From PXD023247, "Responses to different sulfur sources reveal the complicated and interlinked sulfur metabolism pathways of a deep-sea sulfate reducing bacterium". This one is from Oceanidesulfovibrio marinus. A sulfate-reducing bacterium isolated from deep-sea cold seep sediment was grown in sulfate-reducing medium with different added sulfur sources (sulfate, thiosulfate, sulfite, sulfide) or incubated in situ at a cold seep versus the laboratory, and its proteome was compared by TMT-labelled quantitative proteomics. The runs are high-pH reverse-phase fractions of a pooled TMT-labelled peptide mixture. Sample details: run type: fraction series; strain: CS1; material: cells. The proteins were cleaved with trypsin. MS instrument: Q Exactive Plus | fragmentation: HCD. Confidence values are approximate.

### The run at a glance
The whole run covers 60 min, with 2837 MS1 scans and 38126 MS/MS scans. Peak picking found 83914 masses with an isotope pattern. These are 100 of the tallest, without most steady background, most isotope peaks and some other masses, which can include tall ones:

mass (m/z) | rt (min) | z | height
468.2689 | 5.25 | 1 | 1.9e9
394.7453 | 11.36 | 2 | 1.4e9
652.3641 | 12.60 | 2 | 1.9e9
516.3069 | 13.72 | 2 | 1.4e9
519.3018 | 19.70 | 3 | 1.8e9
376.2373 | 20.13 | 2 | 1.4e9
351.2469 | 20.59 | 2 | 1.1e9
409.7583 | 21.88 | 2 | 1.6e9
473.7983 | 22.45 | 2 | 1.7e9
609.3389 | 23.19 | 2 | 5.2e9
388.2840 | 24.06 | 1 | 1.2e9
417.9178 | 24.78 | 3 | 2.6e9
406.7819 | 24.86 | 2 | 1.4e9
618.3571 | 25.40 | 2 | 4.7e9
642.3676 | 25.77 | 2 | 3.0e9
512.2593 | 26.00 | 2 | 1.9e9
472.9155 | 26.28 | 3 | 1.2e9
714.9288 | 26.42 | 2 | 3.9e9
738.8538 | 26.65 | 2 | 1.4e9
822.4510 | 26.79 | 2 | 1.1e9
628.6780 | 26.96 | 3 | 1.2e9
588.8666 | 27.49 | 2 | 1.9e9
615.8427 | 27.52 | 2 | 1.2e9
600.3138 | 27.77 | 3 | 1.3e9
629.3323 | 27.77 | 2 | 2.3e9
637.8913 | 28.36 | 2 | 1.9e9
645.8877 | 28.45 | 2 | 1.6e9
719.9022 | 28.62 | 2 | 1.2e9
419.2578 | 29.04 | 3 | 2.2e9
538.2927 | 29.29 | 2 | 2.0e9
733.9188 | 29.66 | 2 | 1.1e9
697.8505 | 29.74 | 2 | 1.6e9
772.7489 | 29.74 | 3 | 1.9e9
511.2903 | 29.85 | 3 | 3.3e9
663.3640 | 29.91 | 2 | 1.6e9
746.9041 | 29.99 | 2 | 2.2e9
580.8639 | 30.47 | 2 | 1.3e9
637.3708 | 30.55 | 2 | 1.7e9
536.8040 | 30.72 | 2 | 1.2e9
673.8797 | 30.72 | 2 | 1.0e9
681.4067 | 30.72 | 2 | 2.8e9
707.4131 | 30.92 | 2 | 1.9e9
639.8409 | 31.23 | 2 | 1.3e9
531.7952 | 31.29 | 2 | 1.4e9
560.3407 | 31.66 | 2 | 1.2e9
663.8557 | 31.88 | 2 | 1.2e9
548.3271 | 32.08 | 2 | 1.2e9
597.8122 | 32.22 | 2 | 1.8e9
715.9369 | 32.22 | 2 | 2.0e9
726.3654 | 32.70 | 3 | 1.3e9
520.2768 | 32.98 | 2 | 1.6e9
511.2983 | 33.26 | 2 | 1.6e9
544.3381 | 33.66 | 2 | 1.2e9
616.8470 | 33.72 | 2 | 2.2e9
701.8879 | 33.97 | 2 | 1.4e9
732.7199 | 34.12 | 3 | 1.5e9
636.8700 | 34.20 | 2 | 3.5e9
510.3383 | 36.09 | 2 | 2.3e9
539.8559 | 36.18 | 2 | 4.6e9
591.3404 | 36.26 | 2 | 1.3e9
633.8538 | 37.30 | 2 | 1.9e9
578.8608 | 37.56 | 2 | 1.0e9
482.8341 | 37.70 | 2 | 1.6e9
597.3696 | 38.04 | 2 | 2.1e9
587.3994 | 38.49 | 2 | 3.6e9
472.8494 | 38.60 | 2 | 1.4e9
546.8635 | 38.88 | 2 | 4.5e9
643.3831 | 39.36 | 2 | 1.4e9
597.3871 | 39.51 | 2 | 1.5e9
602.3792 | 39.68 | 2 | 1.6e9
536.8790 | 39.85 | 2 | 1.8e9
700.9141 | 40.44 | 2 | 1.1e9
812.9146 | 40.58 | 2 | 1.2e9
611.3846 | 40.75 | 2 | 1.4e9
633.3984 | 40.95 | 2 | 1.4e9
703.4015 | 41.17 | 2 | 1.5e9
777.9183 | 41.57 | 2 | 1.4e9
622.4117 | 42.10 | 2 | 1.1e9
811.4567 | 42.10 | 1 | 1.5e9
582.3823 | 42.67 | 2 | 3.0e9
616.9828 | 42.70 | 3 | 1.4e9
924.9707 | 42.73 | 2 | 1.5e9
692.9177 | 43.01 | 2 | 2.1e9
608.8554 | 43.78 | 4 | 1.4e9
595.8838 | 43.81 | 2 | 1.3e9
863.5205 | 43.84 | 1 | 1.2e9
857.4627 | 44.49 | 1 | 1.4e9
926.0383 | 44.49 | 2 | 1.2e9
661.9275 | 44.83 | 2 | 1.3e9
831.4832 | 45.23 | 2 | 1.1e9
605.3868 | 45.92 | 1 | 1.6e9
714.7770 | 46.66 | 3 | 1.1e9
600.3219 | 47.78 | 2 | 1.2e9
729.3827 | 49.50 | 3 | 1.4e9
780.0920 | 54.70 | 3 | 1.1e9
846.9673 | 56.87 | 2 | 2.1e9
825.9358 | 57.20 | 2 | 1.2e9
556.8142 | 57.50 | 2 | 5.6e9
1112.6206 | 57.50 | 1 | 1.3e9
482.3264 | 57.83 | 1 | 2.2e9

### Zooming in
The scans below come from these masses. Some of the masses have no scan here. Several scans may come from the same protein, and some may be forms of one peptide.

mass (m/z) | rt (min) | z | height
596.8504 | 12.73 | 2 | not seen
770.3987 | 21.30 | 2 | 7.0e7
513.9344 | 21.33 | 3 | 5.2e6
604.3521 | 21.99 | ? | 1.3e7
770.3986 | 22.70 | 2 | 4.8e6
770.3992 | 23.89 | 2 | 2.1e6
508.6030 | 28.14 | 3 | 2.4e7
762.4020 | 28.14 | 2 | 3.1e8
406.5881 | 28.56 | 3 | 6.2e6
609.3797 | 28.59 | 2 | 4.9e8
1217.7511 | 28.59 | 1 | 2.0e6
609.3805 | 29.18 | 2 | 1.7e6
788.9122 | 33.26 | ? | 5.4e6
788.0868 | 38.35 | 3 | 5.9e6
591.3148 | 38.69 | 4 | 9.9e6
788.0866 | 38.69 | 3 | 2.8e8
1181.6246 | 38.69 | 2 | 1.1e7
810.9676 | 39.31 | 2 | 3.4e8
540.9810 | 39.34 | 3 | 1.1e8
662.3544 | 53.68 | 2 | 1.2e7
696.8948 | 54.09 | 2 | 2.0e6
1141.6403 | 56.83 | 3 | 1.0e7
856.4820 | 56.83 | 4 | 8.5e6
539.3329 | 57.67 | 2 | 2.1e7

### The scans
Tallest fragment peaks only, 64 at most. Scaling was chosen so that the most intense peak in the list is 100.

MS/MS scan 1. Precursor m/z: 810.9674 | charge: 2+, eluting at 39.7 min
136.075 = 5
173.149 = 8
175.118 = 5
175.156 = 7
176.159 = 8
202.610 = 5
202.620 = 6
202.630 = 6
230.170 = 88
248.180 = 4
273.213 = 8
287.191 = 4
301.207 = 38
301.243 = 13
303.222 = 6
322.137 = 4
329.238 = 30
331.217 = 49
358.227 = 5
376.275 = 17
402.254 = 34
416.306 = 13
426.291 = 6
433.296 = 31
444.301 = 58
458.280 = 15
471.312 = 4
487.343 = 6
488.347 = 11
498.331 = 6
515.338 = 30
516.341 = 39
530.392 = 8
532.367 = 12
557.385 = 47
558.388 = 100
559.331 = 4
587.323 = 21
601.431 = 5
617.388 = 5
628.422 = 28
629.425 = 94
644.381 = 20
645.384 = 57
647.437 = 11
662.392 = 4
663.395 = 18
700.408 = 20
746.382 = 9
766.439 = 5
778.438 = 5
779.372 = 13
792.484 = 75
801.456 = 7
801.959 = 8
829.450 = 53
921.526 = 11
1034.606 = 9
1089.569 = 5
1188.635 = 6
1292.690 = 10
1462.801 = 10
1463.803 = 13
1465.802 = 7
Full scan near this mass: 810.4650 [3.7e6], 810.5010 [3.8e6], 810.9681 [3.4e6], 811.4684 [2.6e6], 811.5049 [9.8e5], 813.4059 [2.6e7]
Ranked matches:
1) (+229.16)-VEELEPYVGK(+229.16) | firm, 99%
From: Uncharacterized protein (E8L03_09630, A0ABX6NEY7)
Ions assigned: 230.170 is whole tag, 792.484 is y(5), 829.450 is b(5), 433.296 is y(2), 515.338 is y(3)-NH3, 329.238 is b(1), 587.323 is b(3), 700.408 is b(4), 376.275 is y(1), 458.280 is b(2), 301.243 is a(1), 532.367 is y(3), 921.526 is y(6), 1292.690 is y(9), 1034.606 is y(7), 801.959 is p-H2O^2, 801.456 is a(5), 1188.635 is b(8), 136.075 is imm. Y, 1089.569 is b(7), 559.331 is a(3)

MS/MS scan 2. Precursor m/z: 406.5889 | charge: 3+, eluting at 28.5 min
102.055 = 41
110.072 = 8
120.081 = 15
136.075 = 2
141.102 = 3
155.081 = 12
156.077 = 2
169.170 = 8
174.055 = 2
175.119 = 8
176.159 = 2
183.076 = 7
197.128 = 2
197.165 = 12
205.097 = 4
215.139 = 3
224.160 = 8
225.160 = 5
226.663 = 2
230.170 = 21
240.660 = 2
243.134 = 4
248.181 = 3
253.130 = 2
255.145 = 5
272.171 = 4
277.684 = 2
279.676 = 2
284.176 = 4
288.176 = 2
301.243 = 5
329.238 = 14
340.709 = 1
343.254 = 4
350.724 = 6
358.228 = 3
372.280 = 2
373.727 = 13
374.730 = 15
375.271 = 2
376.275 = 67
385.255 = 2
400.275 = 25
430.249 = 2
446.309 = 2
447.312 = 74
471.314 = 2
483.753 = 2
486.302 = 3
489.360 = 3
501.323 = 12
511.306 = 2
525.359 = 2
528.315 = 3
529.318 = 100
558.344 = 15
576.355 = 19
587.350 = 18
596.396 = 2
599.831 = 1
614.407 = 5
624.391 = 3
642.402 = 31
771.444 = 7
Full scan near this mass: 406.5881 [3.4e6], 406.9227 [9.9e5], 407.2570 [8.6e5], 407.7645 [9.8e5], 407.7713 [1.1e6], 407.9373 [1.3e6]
Ranked matches:
1) (+229.16)-VAELEAK(+229.16) | firm, 98%
From: Uncharacterized protein (E8L03_09630, A0ABX6NEY7)
Ions assigned: 529.318 is b(3), 447.312 is y(2), 376.275 is y(1), 102.055 is imm. E, 642.402 is b(4), 400.275 is b(2), 230.170 is whole tag, 576.355 is y(3), 558.344 is y(3)-H2O, 329.238 is b(1), 501.323 is a(3), 224.160 is y(2)^2, 771.444 is b(5), 301.243 is a(1), 614.407 is a(4), 243.134 is int. EL, 215.139 is int. EL-CO, 624.391 is b(4)-H2O, 511.306 is b(3)-H2O, 279.676 is y(3)-H2O^2, 372.280 is a(2)

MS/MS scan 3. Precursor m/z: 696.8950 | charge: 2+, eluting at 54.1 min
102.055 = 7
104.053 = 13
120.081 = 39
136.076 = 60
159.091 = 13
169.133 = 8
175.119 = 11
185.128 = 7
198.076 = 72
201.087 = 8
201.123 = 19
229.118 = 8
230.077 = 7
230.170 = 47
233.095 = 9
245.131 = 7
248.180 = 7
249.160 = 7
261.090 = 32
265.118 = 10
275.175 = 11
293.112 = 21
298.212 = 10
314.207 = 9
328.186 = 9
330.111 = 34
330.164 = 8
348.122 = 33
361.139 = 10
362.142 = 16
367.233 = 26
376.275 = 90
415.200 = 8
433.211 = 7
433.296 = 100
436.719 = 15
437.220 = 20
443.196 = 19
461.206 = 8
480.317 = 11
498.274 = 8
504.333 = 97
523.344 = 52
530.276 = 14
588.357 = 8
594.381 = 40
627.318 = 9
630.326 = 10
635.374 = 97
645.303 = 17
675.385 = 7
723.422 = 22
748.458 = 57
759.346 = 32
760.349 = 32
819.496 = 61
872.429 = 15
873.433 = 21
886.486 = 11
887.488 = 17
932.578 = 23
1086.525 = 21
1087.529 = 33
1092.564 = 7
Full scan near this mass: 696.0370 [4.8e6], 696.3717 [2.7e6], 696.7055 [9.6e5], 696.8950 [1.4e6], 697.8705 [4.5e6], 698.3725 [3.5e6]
Ranked matches:
1) MESILALMAGK(+229.16) | firm, 99%
From: Uncharacterized protein (E8L03_09630, A0ABX6NEY7)
Ions assigned: 433.296 is y(2), 635.374 is y(4), 504.333 is y(3), 376.275 is y(1), 819.496 is y(6), 748.458 is y(5), 230.170 is whole tag, 330.111 is b(3)-H2O, 348.122 is b(3), 261.090 is b(2), 932.578 is y(7), 201.123 is int. SI, 443.196 is b(4)-H2O, 104.053 is imm. M, 298.212 is int. ILA, 314.207 is int. SIL, 627.318 is b(6)-H2O, 233.095 is a(2), 330.164 is int. ESI, 461.206 is b(4), 433.211 is a(4), 102.055 is imm. E, 245.131 is int. LM, 185.128 is int. LA

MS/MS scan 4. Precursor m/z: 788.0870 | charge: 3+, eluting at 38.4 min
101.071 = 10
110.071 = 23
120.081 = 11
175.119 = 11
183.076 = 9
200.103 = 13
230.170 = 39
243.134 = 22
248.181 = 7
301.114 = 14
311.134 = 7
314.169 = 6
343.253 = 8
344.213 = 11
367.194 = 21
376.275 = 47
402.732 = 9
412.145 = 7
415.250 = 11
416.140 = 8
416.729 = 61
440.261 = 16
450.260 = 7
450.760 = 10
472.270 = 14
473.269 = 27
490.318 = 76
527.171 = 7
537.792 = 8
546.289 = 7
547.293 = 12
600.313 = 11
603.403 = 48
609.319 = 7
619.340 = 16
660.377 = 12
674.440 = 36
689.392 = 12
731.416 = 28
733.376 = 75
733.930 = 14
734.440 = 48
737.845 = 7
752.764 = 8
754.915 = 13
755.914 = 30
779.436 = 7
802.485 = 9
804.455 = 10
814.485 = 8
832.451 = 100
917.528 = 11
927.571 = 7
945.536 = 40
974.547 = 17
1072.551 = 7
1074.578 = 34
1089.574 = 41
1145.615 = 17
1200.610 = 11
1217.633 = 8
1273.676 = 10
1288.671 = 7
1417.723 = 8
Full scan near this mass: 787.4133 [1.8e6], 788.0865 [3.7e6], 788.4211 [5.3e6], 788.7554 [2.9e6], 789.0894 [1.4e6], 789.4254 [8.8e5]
Ranked matches:
1) (+229.16)-NAGFNVIEAQDGQDALNK(+229.16) | firm, 99%
From: Response regulator (DQK91_07230, A0A6P1ZM92)
Ions assigned: 832.451 is b(6), 490.318 is y(2), 733.376 is b(5), 603.403 is y(3), 376.275 is y(1), 1089.574 is y(8), 945.536 is b(7), 230.170 is whole tag, 674.440 is y(4), 1074.578 is b(8), 243.134 is int. IE, 1145.615 is b(9), 974.547 is y(7), 619.340 is b(4), 472.270 is b(3), 301.114 is int. QDG, 200.103 is int. AQ, 344.213 is b(1), 415.250 is b(2), 600.313 is y(9)-H2O^2, 120.081 is imm. F, 917.528 is y(6), 1200.610 is y(9)-NH3, 1273.676 is b(10), 804.455 is a(6), 101.071 is imm. Q, 1217.633 is y(9), 416.140 is int. DGQD, 1417.723 is y(11), 609.319 is y(9)^2, 1072.551 is y(8)-NH3, 1288.671 is y(10), 450.260 is y(6)-H2O^2, 314.169 is int. IEA

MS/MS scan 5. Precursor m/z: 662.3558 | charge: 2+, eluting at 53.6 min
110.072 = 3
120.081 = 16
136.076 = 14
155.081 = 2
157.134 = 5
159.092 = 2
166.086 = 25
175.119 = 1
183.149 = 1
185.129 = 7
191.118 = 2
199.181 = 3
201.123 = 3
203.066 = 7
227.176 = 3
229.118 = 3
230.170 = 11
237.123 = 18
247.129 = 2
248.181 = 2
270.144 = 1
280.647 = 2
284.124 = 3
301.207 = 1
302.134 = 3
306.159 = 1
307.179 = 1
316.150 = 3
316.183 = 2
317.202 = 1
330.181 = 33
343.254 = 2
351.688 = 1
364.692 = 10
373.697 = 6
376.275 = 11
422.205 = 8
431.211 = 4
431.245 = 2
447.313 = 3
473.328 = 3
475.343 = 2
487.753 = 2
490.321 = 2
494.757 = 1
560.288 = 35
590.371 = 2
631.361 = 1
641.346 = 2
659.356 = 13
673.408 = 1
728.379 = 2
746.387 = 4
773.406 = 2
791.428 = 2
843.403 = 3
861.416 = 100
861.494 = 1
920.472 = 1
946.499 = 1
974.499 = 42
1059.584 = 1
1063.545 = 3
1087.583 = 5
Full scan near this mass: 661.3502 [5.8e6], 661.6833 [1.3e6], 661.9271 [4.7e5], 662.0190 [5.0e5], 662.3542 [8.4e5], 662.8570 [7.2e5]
Ranked matches:
1) (+229.16)-SGGEVSDLLAF | firm, 99%
From: Uncharacterized protein (E8L03_09630, A0ABX6NEY7)
Ions assigned: 861.416 is b(7), 974.499 is b(8), 560.288 is b(4), 166.086 is y(1), 237.123 is y(2), 120.081 is imm. F, 659.356 is b(5), 230.170 is whole tag, 203.066 is int. SD, 185.129 is int. LA, 157.134 is int. LA-CO, 1087.583 is b(9), 746.387 is b(6), 284.124 is int. VSD-H2O, 201.123 is int. EV-CO, 227.176 is int. LL, 199.181 is int. LL-CO, 302.134 is int. VSD, 316.150 is int. EVS, 843.403 is b(7)-H2O, 229.118 is int. EV, 728.379 is b(6)-H2O, 431.245 is b(3), 641.346 is b(5)-H2O, 1059.584 is a(9), 946.499 is a(8), 317.202 is b(1), 631.361 is a(5)

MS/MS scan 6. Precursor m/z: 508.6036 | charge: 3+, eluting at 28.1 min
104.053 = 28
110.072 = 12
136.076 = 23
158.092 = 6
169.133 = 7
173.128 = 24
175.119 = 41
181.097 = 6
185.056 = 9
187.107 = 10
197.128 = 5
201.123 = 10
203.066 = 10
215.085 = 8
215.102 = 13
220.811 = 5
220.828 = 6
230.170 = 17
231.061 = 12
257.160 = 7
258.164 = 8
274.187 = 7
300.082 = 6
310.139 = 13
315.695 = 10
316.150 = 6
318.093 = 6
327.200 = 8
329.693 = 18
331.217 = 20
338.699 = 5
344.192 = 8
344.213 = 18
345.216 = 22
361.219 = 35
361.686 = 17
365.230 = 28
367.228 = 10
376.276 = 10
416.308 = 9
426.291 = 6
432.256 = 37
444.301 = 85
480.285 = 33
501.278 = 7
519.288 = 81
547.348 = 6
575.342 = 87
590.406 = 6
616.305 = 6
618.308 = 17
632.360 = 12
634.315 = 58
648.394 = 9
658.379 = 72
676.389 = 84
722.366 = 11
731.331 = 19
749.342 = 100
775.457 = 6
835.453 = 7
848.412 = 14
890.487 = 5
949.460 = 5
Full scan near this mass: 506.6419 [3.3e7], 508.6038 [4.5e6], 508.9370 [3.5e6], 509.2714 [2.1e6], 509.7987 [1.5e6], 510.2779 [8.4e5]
Ranked matches:
1) (+229.16)-TIMTVDDSASVR | firm, 99%
From: Response regulator (DQK91_07230, A0A6P1ZM92)
Ions assigned: 749.342 is y(7), 575.342 is b(3), 444.301 is b(2), 676.389 is b(4), 519.288 is y(5), 658.379 is b(4)-H2O, 634.315 is y(6), 175.119 is y(1), 432.256 is y(4), 361.219 is y(3), 104.053 is imm. M, 173.128 is int. TV-CO, 331.217 is b(1), 731.331 is y(7)-H2O, 230.170 is whole tag, 848.412 is y(8), 215.102 is int. VD, 231.061 is int. DD, 201.123 is int. TV, 187.107 is int. SV, 203.066 is int. DS, 416.308 is a(2), 185.056 is int. DS-H2O, 648.394 is a(4), 344.192 is y(3)-NH3, 274.187 is y(2), 257.160 is y(2)-NH3, 501.278 is y(5)-H2O, 775.457 is b(5), 547.348 is a(3), 316.150 is int. TVD, 318.093 is int. DDS, 300.082 is int. DDS-H2O, 158.092 is y(1)-NH3, 426.291 is b(2)-H2O, 616.305 is y(6)-H2O, 949.460 is y(9), 890.487 is b(6)

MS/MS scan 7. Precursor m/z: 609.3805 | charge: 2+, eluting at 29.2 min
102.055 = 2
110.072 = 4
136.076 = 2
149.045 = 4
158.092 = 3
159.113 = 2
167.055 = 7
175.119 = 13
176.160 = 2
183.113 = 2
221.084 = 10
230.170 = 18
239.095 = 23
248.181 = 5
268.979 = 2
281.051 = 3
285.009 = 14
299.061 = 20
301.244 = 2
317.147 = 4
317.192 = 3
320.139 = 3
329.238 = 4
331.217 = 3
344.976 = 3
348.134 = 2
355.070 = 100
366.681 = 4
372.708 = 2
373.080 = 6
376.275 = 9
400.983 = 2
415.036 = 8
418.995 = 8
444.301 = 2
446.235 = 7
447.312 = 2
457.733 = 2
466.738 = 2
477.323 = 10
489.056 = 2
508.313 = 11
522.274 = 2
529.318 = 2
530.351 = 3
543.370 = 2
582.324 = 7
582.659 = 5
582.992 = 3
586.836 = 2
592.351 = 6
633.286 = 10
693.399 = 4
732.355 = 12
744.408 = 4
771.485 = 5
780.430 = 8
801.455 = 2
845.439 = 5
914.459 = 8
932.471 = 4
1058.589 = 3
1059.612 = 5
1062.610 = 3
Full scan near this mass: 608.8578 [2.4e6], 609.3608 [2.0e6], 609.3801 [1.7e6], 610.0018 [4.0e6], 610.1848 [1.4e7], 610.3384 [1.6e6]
The same neutral mass as scan 2, in a different charge state. Shared peaks include that scan's b(1), b(3), y(1) and y(2).
Ranked matches:
1) (+229.16)-VAELEAK(+229.16) | good, 90%
From: Uncharacterized protein (E8L03_09630, A0ABX6NEY7)
Ions assigned: 230.170 is whole tag, 376.275 is y(1), 329.238 is b(1), 801.455 is y(5)-NH3, 301.244 is a(1), 529.318 is b(3), 102.055 is imm. E, 447.312 is y(2)

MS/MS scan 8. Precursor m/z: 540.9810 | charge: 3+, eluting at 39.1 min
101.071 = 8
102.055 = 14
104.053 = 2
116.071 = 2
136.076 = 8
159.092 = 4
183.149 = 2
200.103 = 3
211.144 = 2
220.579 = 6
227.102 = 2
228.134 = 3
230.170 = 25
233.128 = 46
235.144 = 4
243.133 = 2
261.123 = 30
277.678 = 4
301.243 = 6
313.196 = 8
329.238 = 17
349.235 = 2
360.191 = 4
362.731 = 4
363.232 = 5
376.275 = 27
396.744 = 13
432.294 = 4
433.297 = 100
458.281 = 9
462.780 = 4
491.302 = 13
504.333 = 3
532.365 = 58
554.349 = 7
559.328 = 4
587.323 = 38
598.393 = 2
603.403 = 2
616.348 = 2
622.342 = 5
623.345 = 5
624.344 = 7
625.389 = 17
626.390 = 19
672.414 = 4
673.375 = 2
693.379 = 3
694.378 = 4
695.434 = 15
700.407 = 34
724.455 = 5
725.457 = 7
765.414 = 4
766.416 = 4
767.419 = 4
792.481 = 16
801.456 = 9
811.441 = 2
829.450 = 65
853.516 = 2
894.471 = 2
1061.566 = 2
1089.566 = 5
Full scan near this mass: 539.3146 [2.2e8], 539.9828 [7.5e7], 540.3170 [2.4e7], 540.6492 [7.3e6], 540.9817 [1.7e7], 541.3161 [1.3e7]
The same neutral mass as scan 1, at another charge. Recurring here: that scan's b(3), b(4), b(5), b(7), y(1), y(2), y(3) and y(5).
Ranked matches:
1) (+229.16)-VEELEPYVGK(+229.16) | firm, 99%
From: Uncharacterized protein (E8L03_09630, A0ABX6NEY7)
Ions assigned: 433.297 is y(2), 829.450 is b(5), 532.365 is y(3), 233.128 is int. PY-CO, 587.323 is b(3), 700.407 is b(4), 261.123 is int. PY, 376.275 is y(1), 230.170 is whole tag, 329.238 is b(1), 792.481 is y(5), 695.434 is y(4), 102.055 is imm. E, 396.744 is y(5)^2, 458.281 is b(2), 801.456 is a(5), 136.076 is imm. Y, 301.243 is a(1), 1089.566 is b(7), 672.414 is a(4), 559.328 is a(3), 360.191 is int. PYV, 811.441 is b(5)-H2O, 227.102 is int. EP, 1061.566 is a(7), 243.133 is int. EL

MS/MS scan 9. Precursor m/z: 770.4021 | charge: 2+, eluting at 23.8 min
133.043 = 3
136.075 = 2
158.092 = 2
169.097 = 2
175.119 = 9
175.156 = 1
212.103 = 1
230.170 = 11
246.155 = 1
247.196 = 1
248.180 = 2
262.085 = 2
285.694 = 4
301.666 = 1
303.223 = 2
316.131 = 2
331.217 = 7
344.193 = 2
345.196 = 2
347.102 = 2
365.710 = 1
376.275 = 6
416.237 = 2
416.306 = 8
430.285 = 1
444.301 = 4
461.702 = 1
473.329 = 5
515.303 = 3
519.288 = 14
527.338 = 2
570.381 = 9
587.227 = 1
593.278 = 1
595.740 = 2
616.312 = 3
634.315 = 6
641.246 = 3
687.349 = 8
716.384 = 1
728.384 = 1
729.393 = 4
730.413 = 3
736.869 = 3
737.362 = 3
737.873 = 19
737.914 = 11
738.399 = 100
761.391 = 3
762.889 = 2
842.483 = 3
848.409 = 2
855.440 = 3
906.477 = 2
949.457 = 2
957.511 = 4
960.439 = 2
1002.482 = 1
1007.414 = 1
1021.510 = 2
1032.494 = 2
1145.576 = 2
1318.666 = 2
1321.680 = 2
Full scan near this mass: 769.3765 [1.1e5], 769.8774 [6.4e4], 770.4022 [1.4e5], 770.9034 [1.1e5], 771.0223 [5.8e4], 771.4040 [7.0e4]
Relative to scan 6, the neutral mass is about 16.00 Da heavier. Shared peaks include that scan's b(1), b(2), y(1), y(5), y(6), y(8) and y(9). Shifted by that mass: scan 6's b(6) to 906.477.
Ranked matches:
1) (+229.16)-TIM(+15.99)TVDDSASVR | firm, 99%
From: Response regulator (DQK91_07230, A0A6P1ZM92)
Ions assigned: 738.399 is p-CH4SO^2, 519.288 is y(5), 230.170 is whole tag, 175.119 is y(1), 416.306 is a(2), 331.217 is b(1), 634.315 is y(6), 957.511 is b(7)-CH4SO, 444.301 is b(2), 761.391 is p-H2O^2, 842.483 is b(6)-CH4SO, 1032.494 is y(10)-CH4SO, 1021.510 is b(7), 949.457 is y(9), 303.223 is a(1), 158.092 is y(1)-NH3, 527.338 is b(3)-CH4SO, 1145.576 is y(11)-CH4SO, 906.477 is b(6), 848.409 is y(8), 344.193 is y(3)-NH3

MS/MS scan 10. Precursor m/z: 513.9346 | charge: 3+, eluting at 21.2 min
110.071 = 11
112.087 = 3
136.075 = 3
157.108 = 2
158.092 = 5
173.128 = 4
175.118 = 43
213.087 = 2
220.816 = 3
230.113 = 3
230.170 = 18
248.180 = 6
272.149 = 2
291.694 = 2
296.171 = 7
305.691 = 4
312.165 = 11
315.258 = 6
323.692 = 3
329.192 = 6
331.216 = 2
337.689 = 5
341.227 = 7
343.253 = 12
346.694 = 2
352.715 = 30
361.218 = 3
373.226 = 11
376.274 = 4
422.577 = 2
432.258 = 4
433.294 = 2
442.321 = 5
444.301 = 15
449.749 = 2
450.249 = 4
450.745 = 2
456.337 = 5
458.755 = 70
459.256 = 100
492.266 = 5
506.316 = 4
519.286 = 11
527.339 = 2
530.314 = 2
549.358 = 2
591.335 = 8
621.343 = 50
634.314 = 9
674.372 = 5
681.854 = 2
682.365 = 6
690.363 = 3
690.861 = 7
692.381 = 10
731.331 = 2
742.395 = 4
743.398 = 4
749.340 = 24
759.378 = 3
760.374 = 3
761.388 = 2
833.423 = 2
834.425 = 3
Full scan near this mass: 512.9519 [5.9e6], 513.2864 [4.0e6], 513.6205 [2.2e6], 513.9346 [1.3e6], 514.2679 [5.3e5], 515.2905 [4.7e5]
The same neutral mass as scan 9, at another charge, but 3 min earlier. The peaks in common include that scan's b(1), b(2), y(1), y(5) and y(6).
Ranked matches:
1) (+229.16)-TIM(+15.99)TVDDSASVR | firm, 99%
From: Response regulator (DQK91_07230, A0A6P1ZM92)
Ions assigned: 175.118 is y(1), 749.340 is y(7), 230.170 is whole tag, 444.301 is b(2), 519.286 is y(5), 692.381 is b(4), 634.314 is y(6), 591.335 is b(3), 674.372 is b(4)-H2O, 158.092 is y(1)-NH3, 432.258 is y(4), 112.087 is imm. R-NH3, 361.218 is y(3), 731.331 is y(7)-H2O, 331.216 is b(1), 527.339 is b(3)-CH4SO, 157.108 is y(1)-H2O

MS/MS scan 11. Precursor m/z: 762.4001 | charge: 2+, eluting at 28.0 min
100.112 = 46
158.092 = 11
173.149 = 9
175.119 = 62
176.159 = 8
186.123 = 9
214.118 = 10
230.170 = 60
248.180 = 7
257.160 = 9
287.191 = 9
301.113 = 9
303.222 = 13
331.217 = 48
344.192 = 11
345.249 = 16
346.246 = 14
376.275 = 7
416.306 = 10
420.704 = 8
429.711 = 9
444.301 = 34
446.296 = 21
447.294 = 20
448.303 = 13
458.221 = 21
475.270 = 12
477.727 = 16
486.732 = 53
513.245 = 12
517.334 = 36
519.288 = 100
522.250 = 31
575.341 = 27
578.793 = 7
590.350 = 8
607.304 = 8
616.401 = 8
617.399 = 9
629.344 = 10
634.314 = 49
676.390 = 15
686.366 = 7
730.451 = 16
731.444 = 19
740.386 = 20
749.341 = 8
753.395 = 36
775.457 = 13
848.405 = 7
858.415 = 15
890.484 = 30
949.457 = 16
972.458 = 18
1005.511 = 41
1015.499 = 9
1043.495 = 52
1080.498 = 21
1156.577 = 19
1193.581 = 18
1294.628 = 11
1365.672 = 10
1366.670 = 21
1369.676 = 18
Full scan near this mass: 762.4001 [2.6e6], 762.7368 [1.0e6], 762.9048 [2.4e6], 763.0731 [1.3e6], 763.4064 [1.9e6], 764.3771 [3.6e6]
Same neutral mass as scan 6, at another charge and at about the same time. Recurring here: that scan's b(5), b(6), y(1), y(5), y(6), y(7), y(8) and y(9).
Ranked matches:
1) (+229.16)-TIMTVDDSASVR | firm, 99%
From: Response regulator (DQK91_07230, A0A6P1ZM92)
Ions assigned: 519.288 is y(5), 175.119 is y(1), 230.170 is whole tag, 634.314 is y(6), 331.217 is b(1), 1005.511 is b(7), 753.395 is p-H2O^2, 444.301 is b(2), 890.484 is b(6), 575.341 is b(3), 1080.498 is y(10), 1193.581 is y(11), 949.457 is y(9), 676.390 is b(4), 303.222 is a(1), 775.457 is b(5), 344.192 is y(3)-NH3, 158.092 is y(1)-NH3, 416.306 is a(2), 257.160 is y(2)-NH3, 749.341 is y(7), 848.405 is y(8)

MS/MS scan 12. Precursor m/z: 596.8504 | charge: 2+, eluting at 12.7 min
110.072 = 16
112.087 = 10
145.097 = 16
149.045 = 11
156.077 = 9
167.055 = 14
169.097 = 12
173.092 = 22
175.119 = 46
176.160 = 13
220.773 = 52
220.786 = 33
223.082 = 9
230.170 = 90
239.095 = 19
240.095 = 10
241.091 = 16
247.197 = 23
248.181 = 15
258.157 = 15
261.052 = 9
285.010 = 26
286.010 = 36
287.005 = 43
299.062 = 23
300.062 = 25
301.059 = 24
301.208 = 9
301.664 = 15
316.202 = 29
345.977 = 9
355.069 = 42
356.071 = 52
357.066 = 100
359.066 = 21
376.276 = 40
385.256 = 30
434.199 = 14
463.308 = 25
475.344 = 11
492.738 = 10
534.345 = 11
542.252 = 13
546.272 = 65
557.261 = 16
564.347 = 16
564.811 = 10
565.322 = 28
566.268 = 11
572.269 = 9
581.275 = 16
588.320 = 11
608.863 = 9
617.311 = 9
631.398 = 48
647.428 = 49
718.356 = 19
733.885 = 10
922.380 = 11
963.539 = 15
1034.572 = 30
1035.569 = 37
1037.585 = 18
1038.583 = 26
Ranked matches:
1) (+229.16)-SNDATVK(+229.16) | tentative, 50%
From: Uncharacterized protein (E8L03_09630, A0ABX6NEY7), if the peptide is right
Ions assigned: 230.170 is whole tag, 546.272 is b(3), 647.428 is y(4), 376.276 is y(1), 718.356 is b(5), 475.344 is y(2), 617.311 is b(4)

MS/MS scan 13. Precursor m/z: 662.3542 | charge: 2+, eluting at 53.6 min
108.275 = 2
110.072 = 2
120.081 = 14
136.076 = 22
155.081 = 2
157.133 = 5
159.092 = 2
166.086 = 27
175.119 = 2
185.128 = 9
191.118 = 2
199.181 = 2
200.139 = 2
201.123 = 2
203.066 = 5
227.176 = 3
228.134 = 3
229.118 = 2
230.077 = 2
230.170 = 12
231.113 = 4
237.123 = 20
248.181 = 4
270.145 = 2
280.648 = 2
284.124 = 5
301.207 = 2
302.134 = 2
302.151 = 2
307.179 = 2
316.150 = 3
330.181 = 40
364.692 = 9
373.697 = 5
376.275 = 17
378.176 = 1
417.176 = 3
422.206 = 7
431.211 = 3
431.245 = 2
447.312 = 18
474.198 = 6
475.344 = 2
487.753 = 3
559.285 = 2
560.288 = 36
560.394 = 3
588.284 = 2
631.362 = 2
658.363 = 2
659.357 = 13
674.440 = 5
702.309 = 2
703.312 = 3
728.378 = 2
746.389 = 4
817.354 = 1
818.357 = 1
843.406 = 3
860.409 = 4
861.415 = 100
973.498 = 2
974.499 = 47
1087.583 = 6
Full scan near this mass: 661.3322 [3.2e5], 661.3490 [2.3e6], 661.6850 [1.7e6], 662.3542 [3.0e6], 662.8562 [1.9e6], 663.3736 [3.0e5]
Same precursor as scan 5 and at about the same time. Shared peaks include that scan's b(4), b(5), b(6), b(7), b(8), b(9), y(1) and y(2).
Ranked matches:
1) (+229.16)-SGGEVSDLLAF | firm, 99%
From: Uncharacterized protein (E8L03_09630, A0ABX6NEY7)
Ions assigned: 861.415 is b(7), 974.499 is b(8), 560.288 is b(4), 166.086 is y(1), 237.123 is y(2), 120.081 is imm. F, 659.357 is b(5), 230.170 is whole tag, 185.128 is int. LA, 1087.583 is b(9), 157.133 is int. LA-CO, 203.066 is int. SD, 284.124 is int. VSD-H2O, 746.389 is b(6), 227.176 is int. LL, 316.150 is int. EVS, 843.406 is b(7)-H2O, 201.123 is int. EV-CO, 199.181 is int. LL-CO, 431.245 is b(3), 728.378 is b(6)-H2O, 302.134 is int. VSD, 631.362 is a(5), 229.118 is int. EV

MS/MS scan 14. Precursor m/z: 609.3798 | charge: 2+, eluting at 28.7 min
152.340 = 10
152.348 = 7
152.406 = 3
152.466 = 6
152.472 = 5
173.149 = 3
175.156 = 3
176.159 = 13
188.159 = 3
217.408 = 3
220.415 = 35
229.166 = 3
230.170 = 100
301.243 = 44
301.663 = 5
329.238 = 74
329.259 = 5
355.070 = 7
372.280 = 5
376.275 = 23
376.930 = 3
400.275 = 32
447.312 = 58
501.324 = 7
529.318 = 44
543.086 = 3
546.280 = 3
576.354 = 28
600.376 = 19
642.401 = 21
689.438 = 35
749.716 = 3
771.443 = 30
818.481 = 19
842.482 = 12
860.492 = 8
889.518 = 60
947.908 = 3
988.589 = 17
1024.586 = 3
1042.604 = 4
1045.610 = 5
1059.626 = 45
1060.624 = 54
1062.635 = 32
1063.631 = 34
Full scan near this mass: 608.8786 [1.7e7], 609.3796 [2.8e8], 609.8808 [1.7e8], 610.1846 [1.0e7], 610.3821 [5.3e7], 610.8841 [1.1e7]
The same neutral mass as scan 2, at another charge and at about the same time. The peaks in common include scan 2's b(1), b(2), b(3), b(4), b(5), y(1), y(2) and y(3).
Ranked matches:
1) (+229.16)-VAELEAK(+229.16) | firm, 99%
From: Uncharacterized protein (E8L03_09630, A0ABX6NEY7)
Ions assigned: 230.170 is whole tag, 329.238 is b(1), 889.518 is y(6), 447.312 is y(2), 301.243 is a(1), 529.318 is b(3), 689.438 is y(4), 400.275 is b(2), 771.443 is b(5), 576.354 is y(3), 376.275 is y(1), 642.401 is b(4), 818.481 is y(5), 600.376 is p-H2O^2, 842.482 is b(6), 501.324 is a(3), 372.280 is a(2)

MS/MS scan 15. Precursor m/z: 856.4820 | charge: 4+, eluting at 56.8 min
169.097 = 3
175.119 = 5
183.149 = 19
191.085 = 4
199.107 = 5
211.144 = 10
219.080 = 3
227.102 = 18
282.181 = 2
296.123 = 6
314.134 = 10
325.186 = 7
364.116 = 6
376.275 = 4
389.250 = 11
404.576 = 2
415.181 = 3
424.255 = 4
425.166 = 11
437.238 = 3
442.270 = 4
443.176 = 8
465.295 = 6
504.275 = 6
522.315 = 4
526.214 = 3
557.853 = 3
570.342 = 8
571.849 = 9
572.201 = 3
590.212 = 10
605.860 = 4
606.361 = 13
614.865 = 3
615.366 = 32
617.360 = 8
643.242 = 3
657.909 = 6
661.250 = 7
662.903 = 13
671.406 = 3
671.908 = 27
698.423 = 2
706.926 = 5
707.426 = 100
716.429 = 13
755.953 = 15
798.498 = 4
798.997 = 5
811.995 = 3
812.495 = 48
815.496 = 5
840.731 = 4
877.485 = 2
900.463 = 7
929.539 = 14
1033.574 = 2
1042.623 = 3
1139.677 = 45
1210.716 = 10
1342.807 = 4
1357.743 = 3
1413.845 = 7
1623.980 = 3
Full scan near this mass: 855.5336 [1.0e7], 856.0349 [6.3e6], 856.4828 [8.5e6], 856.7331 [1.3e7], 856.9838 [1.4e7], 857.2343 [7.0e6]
Ranked matches:
1) (+229.16)-K(+229.16)LGGDNVSIAPIPESEM(+15.99)APINVVLDTLR | firm, 99%
From: Uncharacterized protein (E8L03_09630, A0ABX6NEY7)
Ions assigned: 707.426 is b(10)^2, 812.495 is b(12)^2, 1139.677 is y(10), 615.366 is b(8)^2, 671.908 is b(9)^2, 183.149 is int. PI-CO, 227.102 is int. PE, 755.953 is b(11)^2, 929.539 is y(8), 716.429 is y(6), 606.361 is b(8)-H2O^2, 662.903 is b(9)-H2O^2, 389.250 is y(3), 590.212 is int. PESEM(+15.99), 1210.716 is y(11), 314.134 is int. PES, 211.144 is int. PI, 571.849 is b(7)^2, 443.176 is int. PESE, 570.342 is y(10)^2, 617.360 is y(5), 661.250 is int. PESEM(+15.99)A, 1413.845 is b(10), 900.463 is y(16)^2, 325.186 is int. PIN, 504.275 is y(4), 296.123 is int. PES-H2O, 364.116 is int. SEM(+15.99), 465.295 is b(5)^2, 175.119 is y(1), 815.496 is y(7), 199.107 is int. PE-CO, 191.085 is int. M(+15.99)A-CO, 424.255 is int. PINV, 1342.807 is b(9), 522.315 is b(6)^2, 605.860 is y(11)^2, 1357.743 is y(12), 1623.980 is b(12), 169.097 is int. AP, 219.080 is int. M(+15.99)A, 437.238 is int. PIPE, 1042.623 is y(9), 282.181 is int. IAP, 1033.574 is b(16)^2, 698.423 is y(6)-H2O

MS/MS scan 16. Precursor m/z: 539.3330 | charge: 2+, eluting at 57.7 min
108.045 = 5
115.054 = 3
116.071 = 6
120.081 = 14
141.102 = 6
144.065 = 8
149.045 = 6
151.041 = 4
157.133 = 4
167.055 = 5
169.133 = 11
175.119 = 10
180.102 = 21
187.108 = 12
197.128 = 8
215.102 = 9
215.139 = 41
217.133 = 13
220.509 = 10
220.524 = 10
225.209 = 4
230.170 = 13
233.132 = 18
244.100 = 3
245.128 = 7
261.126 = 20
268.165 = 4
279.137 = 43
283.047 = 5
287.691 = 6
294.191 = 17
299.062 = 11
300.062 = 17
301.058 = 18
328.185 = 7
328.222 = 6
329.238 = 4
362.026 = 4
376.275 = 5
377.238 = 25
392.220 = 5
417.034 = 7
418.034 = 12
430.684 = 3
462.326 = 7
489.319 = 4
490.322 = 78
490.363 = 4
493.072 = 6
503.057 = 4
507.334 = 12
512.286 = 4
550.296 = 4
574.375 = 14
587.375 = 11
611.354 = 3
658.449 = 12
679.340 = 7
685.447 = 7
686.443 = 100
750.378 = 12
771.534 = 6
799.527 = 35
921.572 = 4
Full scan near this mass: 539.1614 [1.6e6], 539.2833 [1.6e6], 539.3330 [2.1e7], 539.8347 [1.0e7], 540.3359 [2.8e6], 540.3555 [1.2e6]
Ranked matches:
1) (+229.16)-FIPVIM(+15.99)L | good, 95%
From: Response regulator (DQK91_07230, A0A6P1ZM92)
Ions assigned: 686.443 is b(4), 490.322 is b(2), 279.137 is y(2), 215.139 is y(2)-CH4SO, 799.527 is b(5), 377.238 is b(1), 261.126 is y(2)-H2O, 120.081 is imm. F, 230.170 is whole tag, 658.449 is a(4), 507.334 is p-CH4SO^2, 587.375 is b(3), 462.326 is a(2), 328.222 is y(3)-CH4SO, 771.534 is a(5), 392.220 is y(3)

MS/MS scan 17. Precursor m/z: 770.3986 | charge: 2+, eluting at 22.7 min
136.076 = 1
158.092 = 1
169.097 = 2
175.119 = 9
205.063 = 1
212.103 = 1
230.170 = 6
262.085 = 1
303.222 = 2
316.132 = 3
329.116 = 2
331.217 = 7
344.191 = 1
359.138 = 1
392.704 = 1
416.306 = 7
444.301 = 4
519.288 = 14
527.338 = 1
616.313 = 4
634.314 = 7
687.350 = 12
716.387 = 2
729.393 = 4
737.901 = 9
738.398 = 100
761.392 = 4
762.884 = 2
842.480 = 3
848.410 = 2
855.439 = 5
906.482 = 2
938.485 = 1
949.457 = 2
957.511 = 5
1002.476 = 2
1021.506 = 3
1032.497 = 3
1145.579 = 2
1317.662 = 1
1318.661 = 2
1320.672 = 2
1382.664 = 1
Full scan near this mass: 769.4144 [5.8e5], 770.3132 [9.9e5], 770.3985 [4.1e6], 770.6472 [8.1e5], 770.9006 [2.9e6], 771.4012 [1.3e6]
The same neutral mass as scan 10, at another charge, but 2 min later. Recurring here: that scan's b(1), b(2), y(1), y(5) and y(6).
Ranked matches:
1) (+229.16)-TIM(+15.99)TVDDSASVR | firm, 99%
From: Response regulator (DQK91_07230, A0A6P1ZM92)
Ions assigned: 738.398 is p-CH4SO^2, 519.288 is y(5), 175.119 is y(1), 416.306 is a(2), 634.314 is y(6), 331.217 is b(1), 230.170 is whole tag, 957.511 is b(7)-CH4SO, 761.392 is p-H2O^2, 444.301 is b(2), 842.480 is b(6)-CH4SO, 1021.506 is b(7), 1032.497 is y(10)-CH4SO, 303.222 is a(1), 906.482 is b(6), 848.410 is y(8), 1145.579 is y(11)-CH4SO, 949.457 is y(9), 158.092 is y(1)-NH3, 527.338 is b(3)-CH4SO, 344.191 is y(3)-NH3

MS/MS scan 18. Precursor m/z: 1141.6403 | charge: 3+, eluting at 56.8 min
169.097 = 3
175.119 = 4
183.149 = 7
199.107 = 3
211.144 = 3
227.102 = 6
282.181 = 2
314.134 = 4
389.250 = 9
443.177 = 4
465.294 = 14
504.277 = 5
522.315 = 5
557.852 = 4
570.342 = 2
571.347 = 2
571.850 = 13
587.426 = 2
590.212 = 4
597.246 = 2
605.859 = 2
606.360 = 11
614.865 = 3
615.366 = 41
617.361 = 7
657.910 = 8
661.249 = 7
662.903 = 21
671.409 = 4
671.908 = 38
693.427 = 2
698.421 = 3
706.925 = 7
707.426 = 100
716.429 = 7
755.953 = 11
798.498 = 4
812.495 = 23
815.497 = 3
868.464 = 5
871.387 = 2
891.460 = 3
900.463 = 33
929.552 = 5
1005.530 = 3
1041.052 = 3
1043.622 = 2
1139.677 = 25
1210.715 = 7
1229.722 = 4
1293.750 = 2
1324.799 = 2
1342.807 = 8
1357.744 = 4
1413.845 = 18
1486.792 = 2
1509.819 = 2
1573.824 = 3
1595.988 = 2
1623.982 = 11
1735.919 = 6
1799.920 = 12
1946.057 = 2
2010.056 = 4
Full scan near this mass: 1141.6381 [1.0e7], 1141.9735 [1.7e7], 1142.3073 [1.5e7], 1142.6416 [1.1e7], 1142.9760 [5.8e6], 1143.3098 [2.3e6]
The same neutral mass as scan 15, at another charge and at about the same time. Shared peaks include that scan's y(6), y(7), y(10), y(10)^2, y(11), y(11)^2, y(12) and y(16)^2.
Ranked matches:
1) (+229.16)-K(+229.16)LGGDNVSIAPIPESEM(+15.99)APINVVLDTLR | firm, 99%
From: Uncharacterized protein (E8L03_09630, A0ABX6NEY7)
Ions assigned: 707.426 is b(10)^2, 615.366 is b(8)^2, 671.908 is b(9)^2, 900.463 is y(16)^2, 1139.677 is y(10), 812.495 is b(12)^2, 662.903 is b(9)-H2O^2, 1413.845 is b(10), 465.294 is b(5)^2, 571.850 is b(7)^2, 1799.920 is y(16), 606.360 is b(8)-H2O^2, 755.953 is b(11)^2, 1623.982 is b(12), 389.250 is y(3), 1342.807 is b(9), 183.149 is int. PI-CO, 716.429 is y(6), 617.361 is y(5), 1210.715 is y(11), 661.249 is int. PESEM(+15.99)A, 227.102 is int. PE, 1735.919 is y(16)-CH4SO, 868.464 is y(16)-CH4SO^2, 522.315 is b(6)^2, 504.277 is y(4), 1229.722 is b(8), 314.134 is int. PES, 2010.056 is y(18), 175.119 is y(1), 1357.744 is y(12), 443.177 is int. PESE, 590.212 is int. PESEM(+15.99), 1005.530 is y(18)^2, 211.144 is int. PI, 698.421 is y(6)-H2O, 891.460 is y(16)-H2O^2, 1573.824 is y(14), 815.497 is y(7), 1041.052 is y(19)^2, 199.107 is int. PE-CO, 169.097 is int. AP, 587.426 is b(1), 605.859 is y(11)^2, 1043.622 is b(6), 1293.750 is y(12)-CH4SO, 282.181 is int. IAP, 1324.799 is b(9)-H2O, 1946.057 is y(18)-CH4SO, 1486.792 is y(13), 1595.988 is a(12), 1509.819 is y(14)-CH4SO, 570.342 is y(10)^2

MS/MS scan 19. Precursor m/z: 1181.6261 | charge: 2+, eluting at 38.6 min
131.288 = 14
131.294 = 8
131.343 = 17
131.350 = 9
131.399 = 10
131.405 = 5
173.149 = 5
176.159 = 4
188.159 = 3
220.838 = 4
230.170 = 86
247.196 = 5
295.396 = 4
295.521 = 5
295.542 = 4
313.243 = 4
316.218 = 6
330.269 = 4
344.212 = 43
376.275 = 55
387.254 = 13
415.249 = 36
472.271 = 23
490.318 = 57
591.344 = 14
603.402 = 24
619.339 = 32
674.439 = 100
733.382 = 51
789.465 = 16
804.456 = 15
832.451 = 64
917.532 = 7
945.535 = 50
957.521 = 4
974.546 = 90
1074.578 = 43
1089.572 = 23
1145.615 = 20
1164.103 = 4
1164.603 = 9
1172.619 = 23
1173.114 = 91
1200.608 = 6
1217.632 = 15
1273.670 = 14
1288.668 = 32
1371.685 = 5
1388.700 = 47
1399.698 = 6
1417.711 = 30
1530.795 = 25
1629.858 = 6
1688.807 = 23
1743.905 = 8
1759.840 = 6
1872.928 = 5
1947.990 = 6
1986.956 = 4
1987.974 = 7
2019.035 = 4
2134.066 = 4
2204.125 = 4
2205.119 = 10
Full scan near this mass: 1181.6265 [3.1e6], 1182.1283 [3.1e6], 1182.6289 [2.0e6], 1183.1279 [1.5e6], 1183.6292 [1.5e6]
Same neutral mass as scan 4, at another charge and at about the same time. Recurring here: that scan's y(3), y(4), y(6), y(7), y(8), y(9), y(10) and y(11).
Ranked matches:
1) (+229.16)-NAGFNVIEAQDGQDALNK(+229.16) | firm, 99%
From: Response regulator (DQK91_07230, A0A6P1ZM92)
Ions assigned: 674.439 is y(4), 1173.114 is p-NH3^2, 974.546 is y(7), 230.170 is whole tag, 832.451 is b(6), 490.318 is y(2), 376.275 is y(1), 733.382 is b(5), 945.535 is b(7), 1388.700 is b(11), 1074.578 is b(8), 344.212 is b(1), 415.249 is b(2), 619.339 is b(4), 1288.668 is y(10), 1417.711 is y(11), 1530.795 is y(12), 603.402 is y(3), 1172.619 is p-H2O^2, 472.271 is b(3), 1688.807 is b(14), 1089.572 is y(8), 1145.615 is b(9), 789.465 is y(5), 1217.632 is y(9), 804.456 is a(6), 1273.670 is b(10), 591.344 is a(4), 387.254 is a(2), 1743.905 is y(14), 1987.974 is b(17)+i, 917.532 is y(6), 1200.608 is y(9)-NH3, 1629.858 is y(13), 1759.840 is b(15), 316.218 is a(1), 1399.698 is y(11)-H2O, 1947.990 is y(16), 1872.928 is b(16), 1371.685 is b(11)-NH3, 2019.035 is y(17), 957.521 is y(7)-NH3, 1986.956 is b(17)

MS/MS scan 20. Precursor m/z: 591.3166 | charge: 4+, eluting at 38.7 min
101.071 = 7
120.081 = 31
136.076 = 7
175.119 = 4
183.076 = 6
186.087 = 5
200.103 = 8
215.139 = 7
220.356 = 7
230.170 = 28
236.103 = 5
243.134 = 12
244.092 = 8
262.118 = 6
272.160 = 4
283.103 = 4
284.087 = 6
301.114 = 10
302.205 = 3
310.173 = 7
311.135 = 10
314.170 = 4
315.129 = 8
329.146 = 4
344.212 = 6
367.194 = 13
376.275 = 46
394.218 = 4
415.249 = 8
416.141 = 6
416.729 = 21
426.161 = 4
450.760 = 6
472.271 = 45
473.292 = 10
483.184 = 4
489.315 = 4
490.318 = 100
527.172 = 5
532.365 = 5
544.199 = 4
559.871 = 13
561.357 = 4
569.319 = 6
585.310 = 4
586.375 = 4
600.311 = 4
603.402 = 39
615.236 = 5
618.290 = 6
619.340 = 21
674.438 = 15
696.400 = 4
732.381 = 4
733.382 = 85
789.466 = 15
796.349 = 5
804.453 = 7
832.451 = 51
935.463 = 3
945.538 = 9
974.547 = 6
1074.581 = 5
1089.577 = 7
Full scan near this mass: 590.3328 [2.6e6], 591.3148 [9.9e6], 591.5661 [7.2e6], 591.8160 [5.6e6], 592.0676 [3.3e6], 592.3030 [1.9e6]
Same neutral mass as scan 19, in a different charge state and at about the same time. Recurring here: that scan's b(8), y(1), y(2), y(3), y(4), y(5), y(7) and y(8).
Ranked matches:
1) (+229.16)-NAGFNVIEAQDGQDALNK(+229.16) | firm, 99%
From: Response regulator (DQK91_07230, A0A6P1ZM92)
Ions assigned: 490.318 is y(2), 733.382 is b(5), 832.451 is b(6), 376.275 is y(1), 472.271 is b(3), 603.402 is y(3), 120.081 is imm. F, 230.170 is whole tag, 619.340 is b(4), 674.438 is y(4), 789.466 is y(5), 243.134 is int. IE, 301.114 is int. QDG, 311.135 is int. EAQ-H2O, 473.292 is y(2)-NH3, 945.538 is b(7), 200.103 is int. AQ, 315.129 is int. AQD, 244.092 is int. QD, 415.249 is b(2), 101.071 is imm. Q, 215.139 is int. IE-CO, 804.453 is a(6), 1089.577 is y(8), 262.118 is int. FN, 974.547 is y(7), 416.141 is int. DGQD, 344.212 is b(1), 186.087 is int. GQ, 1074.581 is b(8), 600.311 is y(9)-H2O^2, 329.146 is int. EAQ, 314.170 is int. IEA, 586.375 is y(3)-NH3, 302.205 is y(3)^2

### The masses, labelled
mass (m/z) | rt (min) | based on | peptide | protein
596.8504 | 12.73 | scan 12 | (+229.16)-SNDATVK(+229.16) (uncertain) | Uncharacterized protein (A0ABX6NEY7), if the peptide is right
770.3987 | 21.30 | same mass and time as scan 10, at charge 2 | (+229.16)-TIM(+15.99)TVDDSASVR | Response regulator (A0A6P1ZM92)
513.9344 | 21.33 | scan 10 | (+229.16)-TIM(+15.99)TVDDSASVR | Response regulator (A0A6P1ZM92)
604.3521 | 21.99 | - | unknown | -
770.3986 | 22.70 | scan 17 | (+229.16)-TIM(+15.99)TVDDSASVR | Response regulator (A0A6P1ZM92)
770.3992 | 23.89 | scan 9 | (+229.16)-TIM(+15.99)TVDDSASVR | Response regulator (A0A6P1ZM92)
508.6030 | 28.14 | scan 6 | (+229.16)-TIMTVDDSASVR | Response regulator (A0A6P1ZM92)
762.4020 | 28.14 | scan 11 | (+229.16)-TIMTVDDSASVR | Response regulator (A0A6P1ZM92)
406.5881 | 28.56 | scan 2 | (+229.16)-VAELEAK(+229.16) | Uncharacterized protein (A0ABX6NEY7)
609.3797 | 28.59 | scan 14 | (+229.16)-VAELEAK(+229.16) | Uncharacterized protein (A0ABX6NEY7)
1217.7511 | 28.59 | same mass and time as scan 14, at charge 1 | (+229.16)-VAELEAK(+229.16) | Uncharacterized protein (A0ABX6NEY7)
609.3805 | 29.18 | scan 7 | (+229.16)-VAELEAK(+229.16) | Uncharacterized protein (A0ABX6NEY7)
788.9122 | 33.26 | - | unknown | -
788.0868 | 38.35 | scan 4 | (+229.16)-NAGFNVIEAQDGQDALNK(+229.16) | Response regulator (A0A6P1ZM92)
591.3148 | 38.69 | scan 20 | (+229.16)-NAGFNVIEAQDGQDALNK(+229.16) | Response regulator (A0A6P1ZM92)
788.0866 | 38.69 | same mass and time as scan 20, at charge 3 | (+229.16)-NAGFNVIEAQDGQDALNK(+229.16) | Response regulator (A0A6P1ZM92)
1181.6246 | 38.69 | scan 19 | (+229.16)-NAGFNVIEAQDGQDALNK(+229.16) | Response regulator (A0A6P1ZM92)
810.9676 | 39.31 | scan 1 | (+229.16)-VEELEPYVGK(+229.16) | Uncharacterized protein (A0ABX6NEY7)
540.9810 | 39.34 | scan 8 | (+229.16)-VEELEPYVGK(+229.16) | Uncharacterized protein (A0ABX6NEY7)
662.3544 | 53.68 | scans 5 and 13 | (+229.16)-SGGEVSDLLAF | Uncharacterized protein (A0ABX6NEY7)
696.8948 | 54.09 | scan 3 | MESILALMAGK(+229.16) | Uncharacterized protein (A0ABX6NEY7)
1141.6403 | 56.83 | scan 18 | (+229.16)-K(+229.16)LGGDNVSIAPIPESEM(+15.99)APINVVLDTLR | Uncharacterized protein (A0ABX6NEY7)
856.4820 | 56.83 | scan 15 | (+229.16)-K(+229.16)LGGDNVSIAPIPESEM(+15.99)APINVVLDTLR | Uncharacterized protein (A0ABX6NEY7)
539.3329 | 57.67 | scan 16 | (+229.16)-FIPVIM(+15.99)L | Response regulator (A0A6P1ZM92)

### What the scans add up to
- Scans 1, 2, 3, 5, 7, 8, 13, 14, 15 and 18: 5 peptides of Uncharacterized protein (E8L03_09630, A0ABX6NEY7). These scans cover residues 11-32, 82-109 and 122-138 of its 247 residues. Scan 12 may belong here too.
- Scans 4, 6, 9, 10, 11, 16, 17, 19 and 20: 3 peptides of Response regulator (DQK91_07230, A0A6P1ZM92). These scans cover residues 4-15, 24-41 and 75-81 of its 120 residues.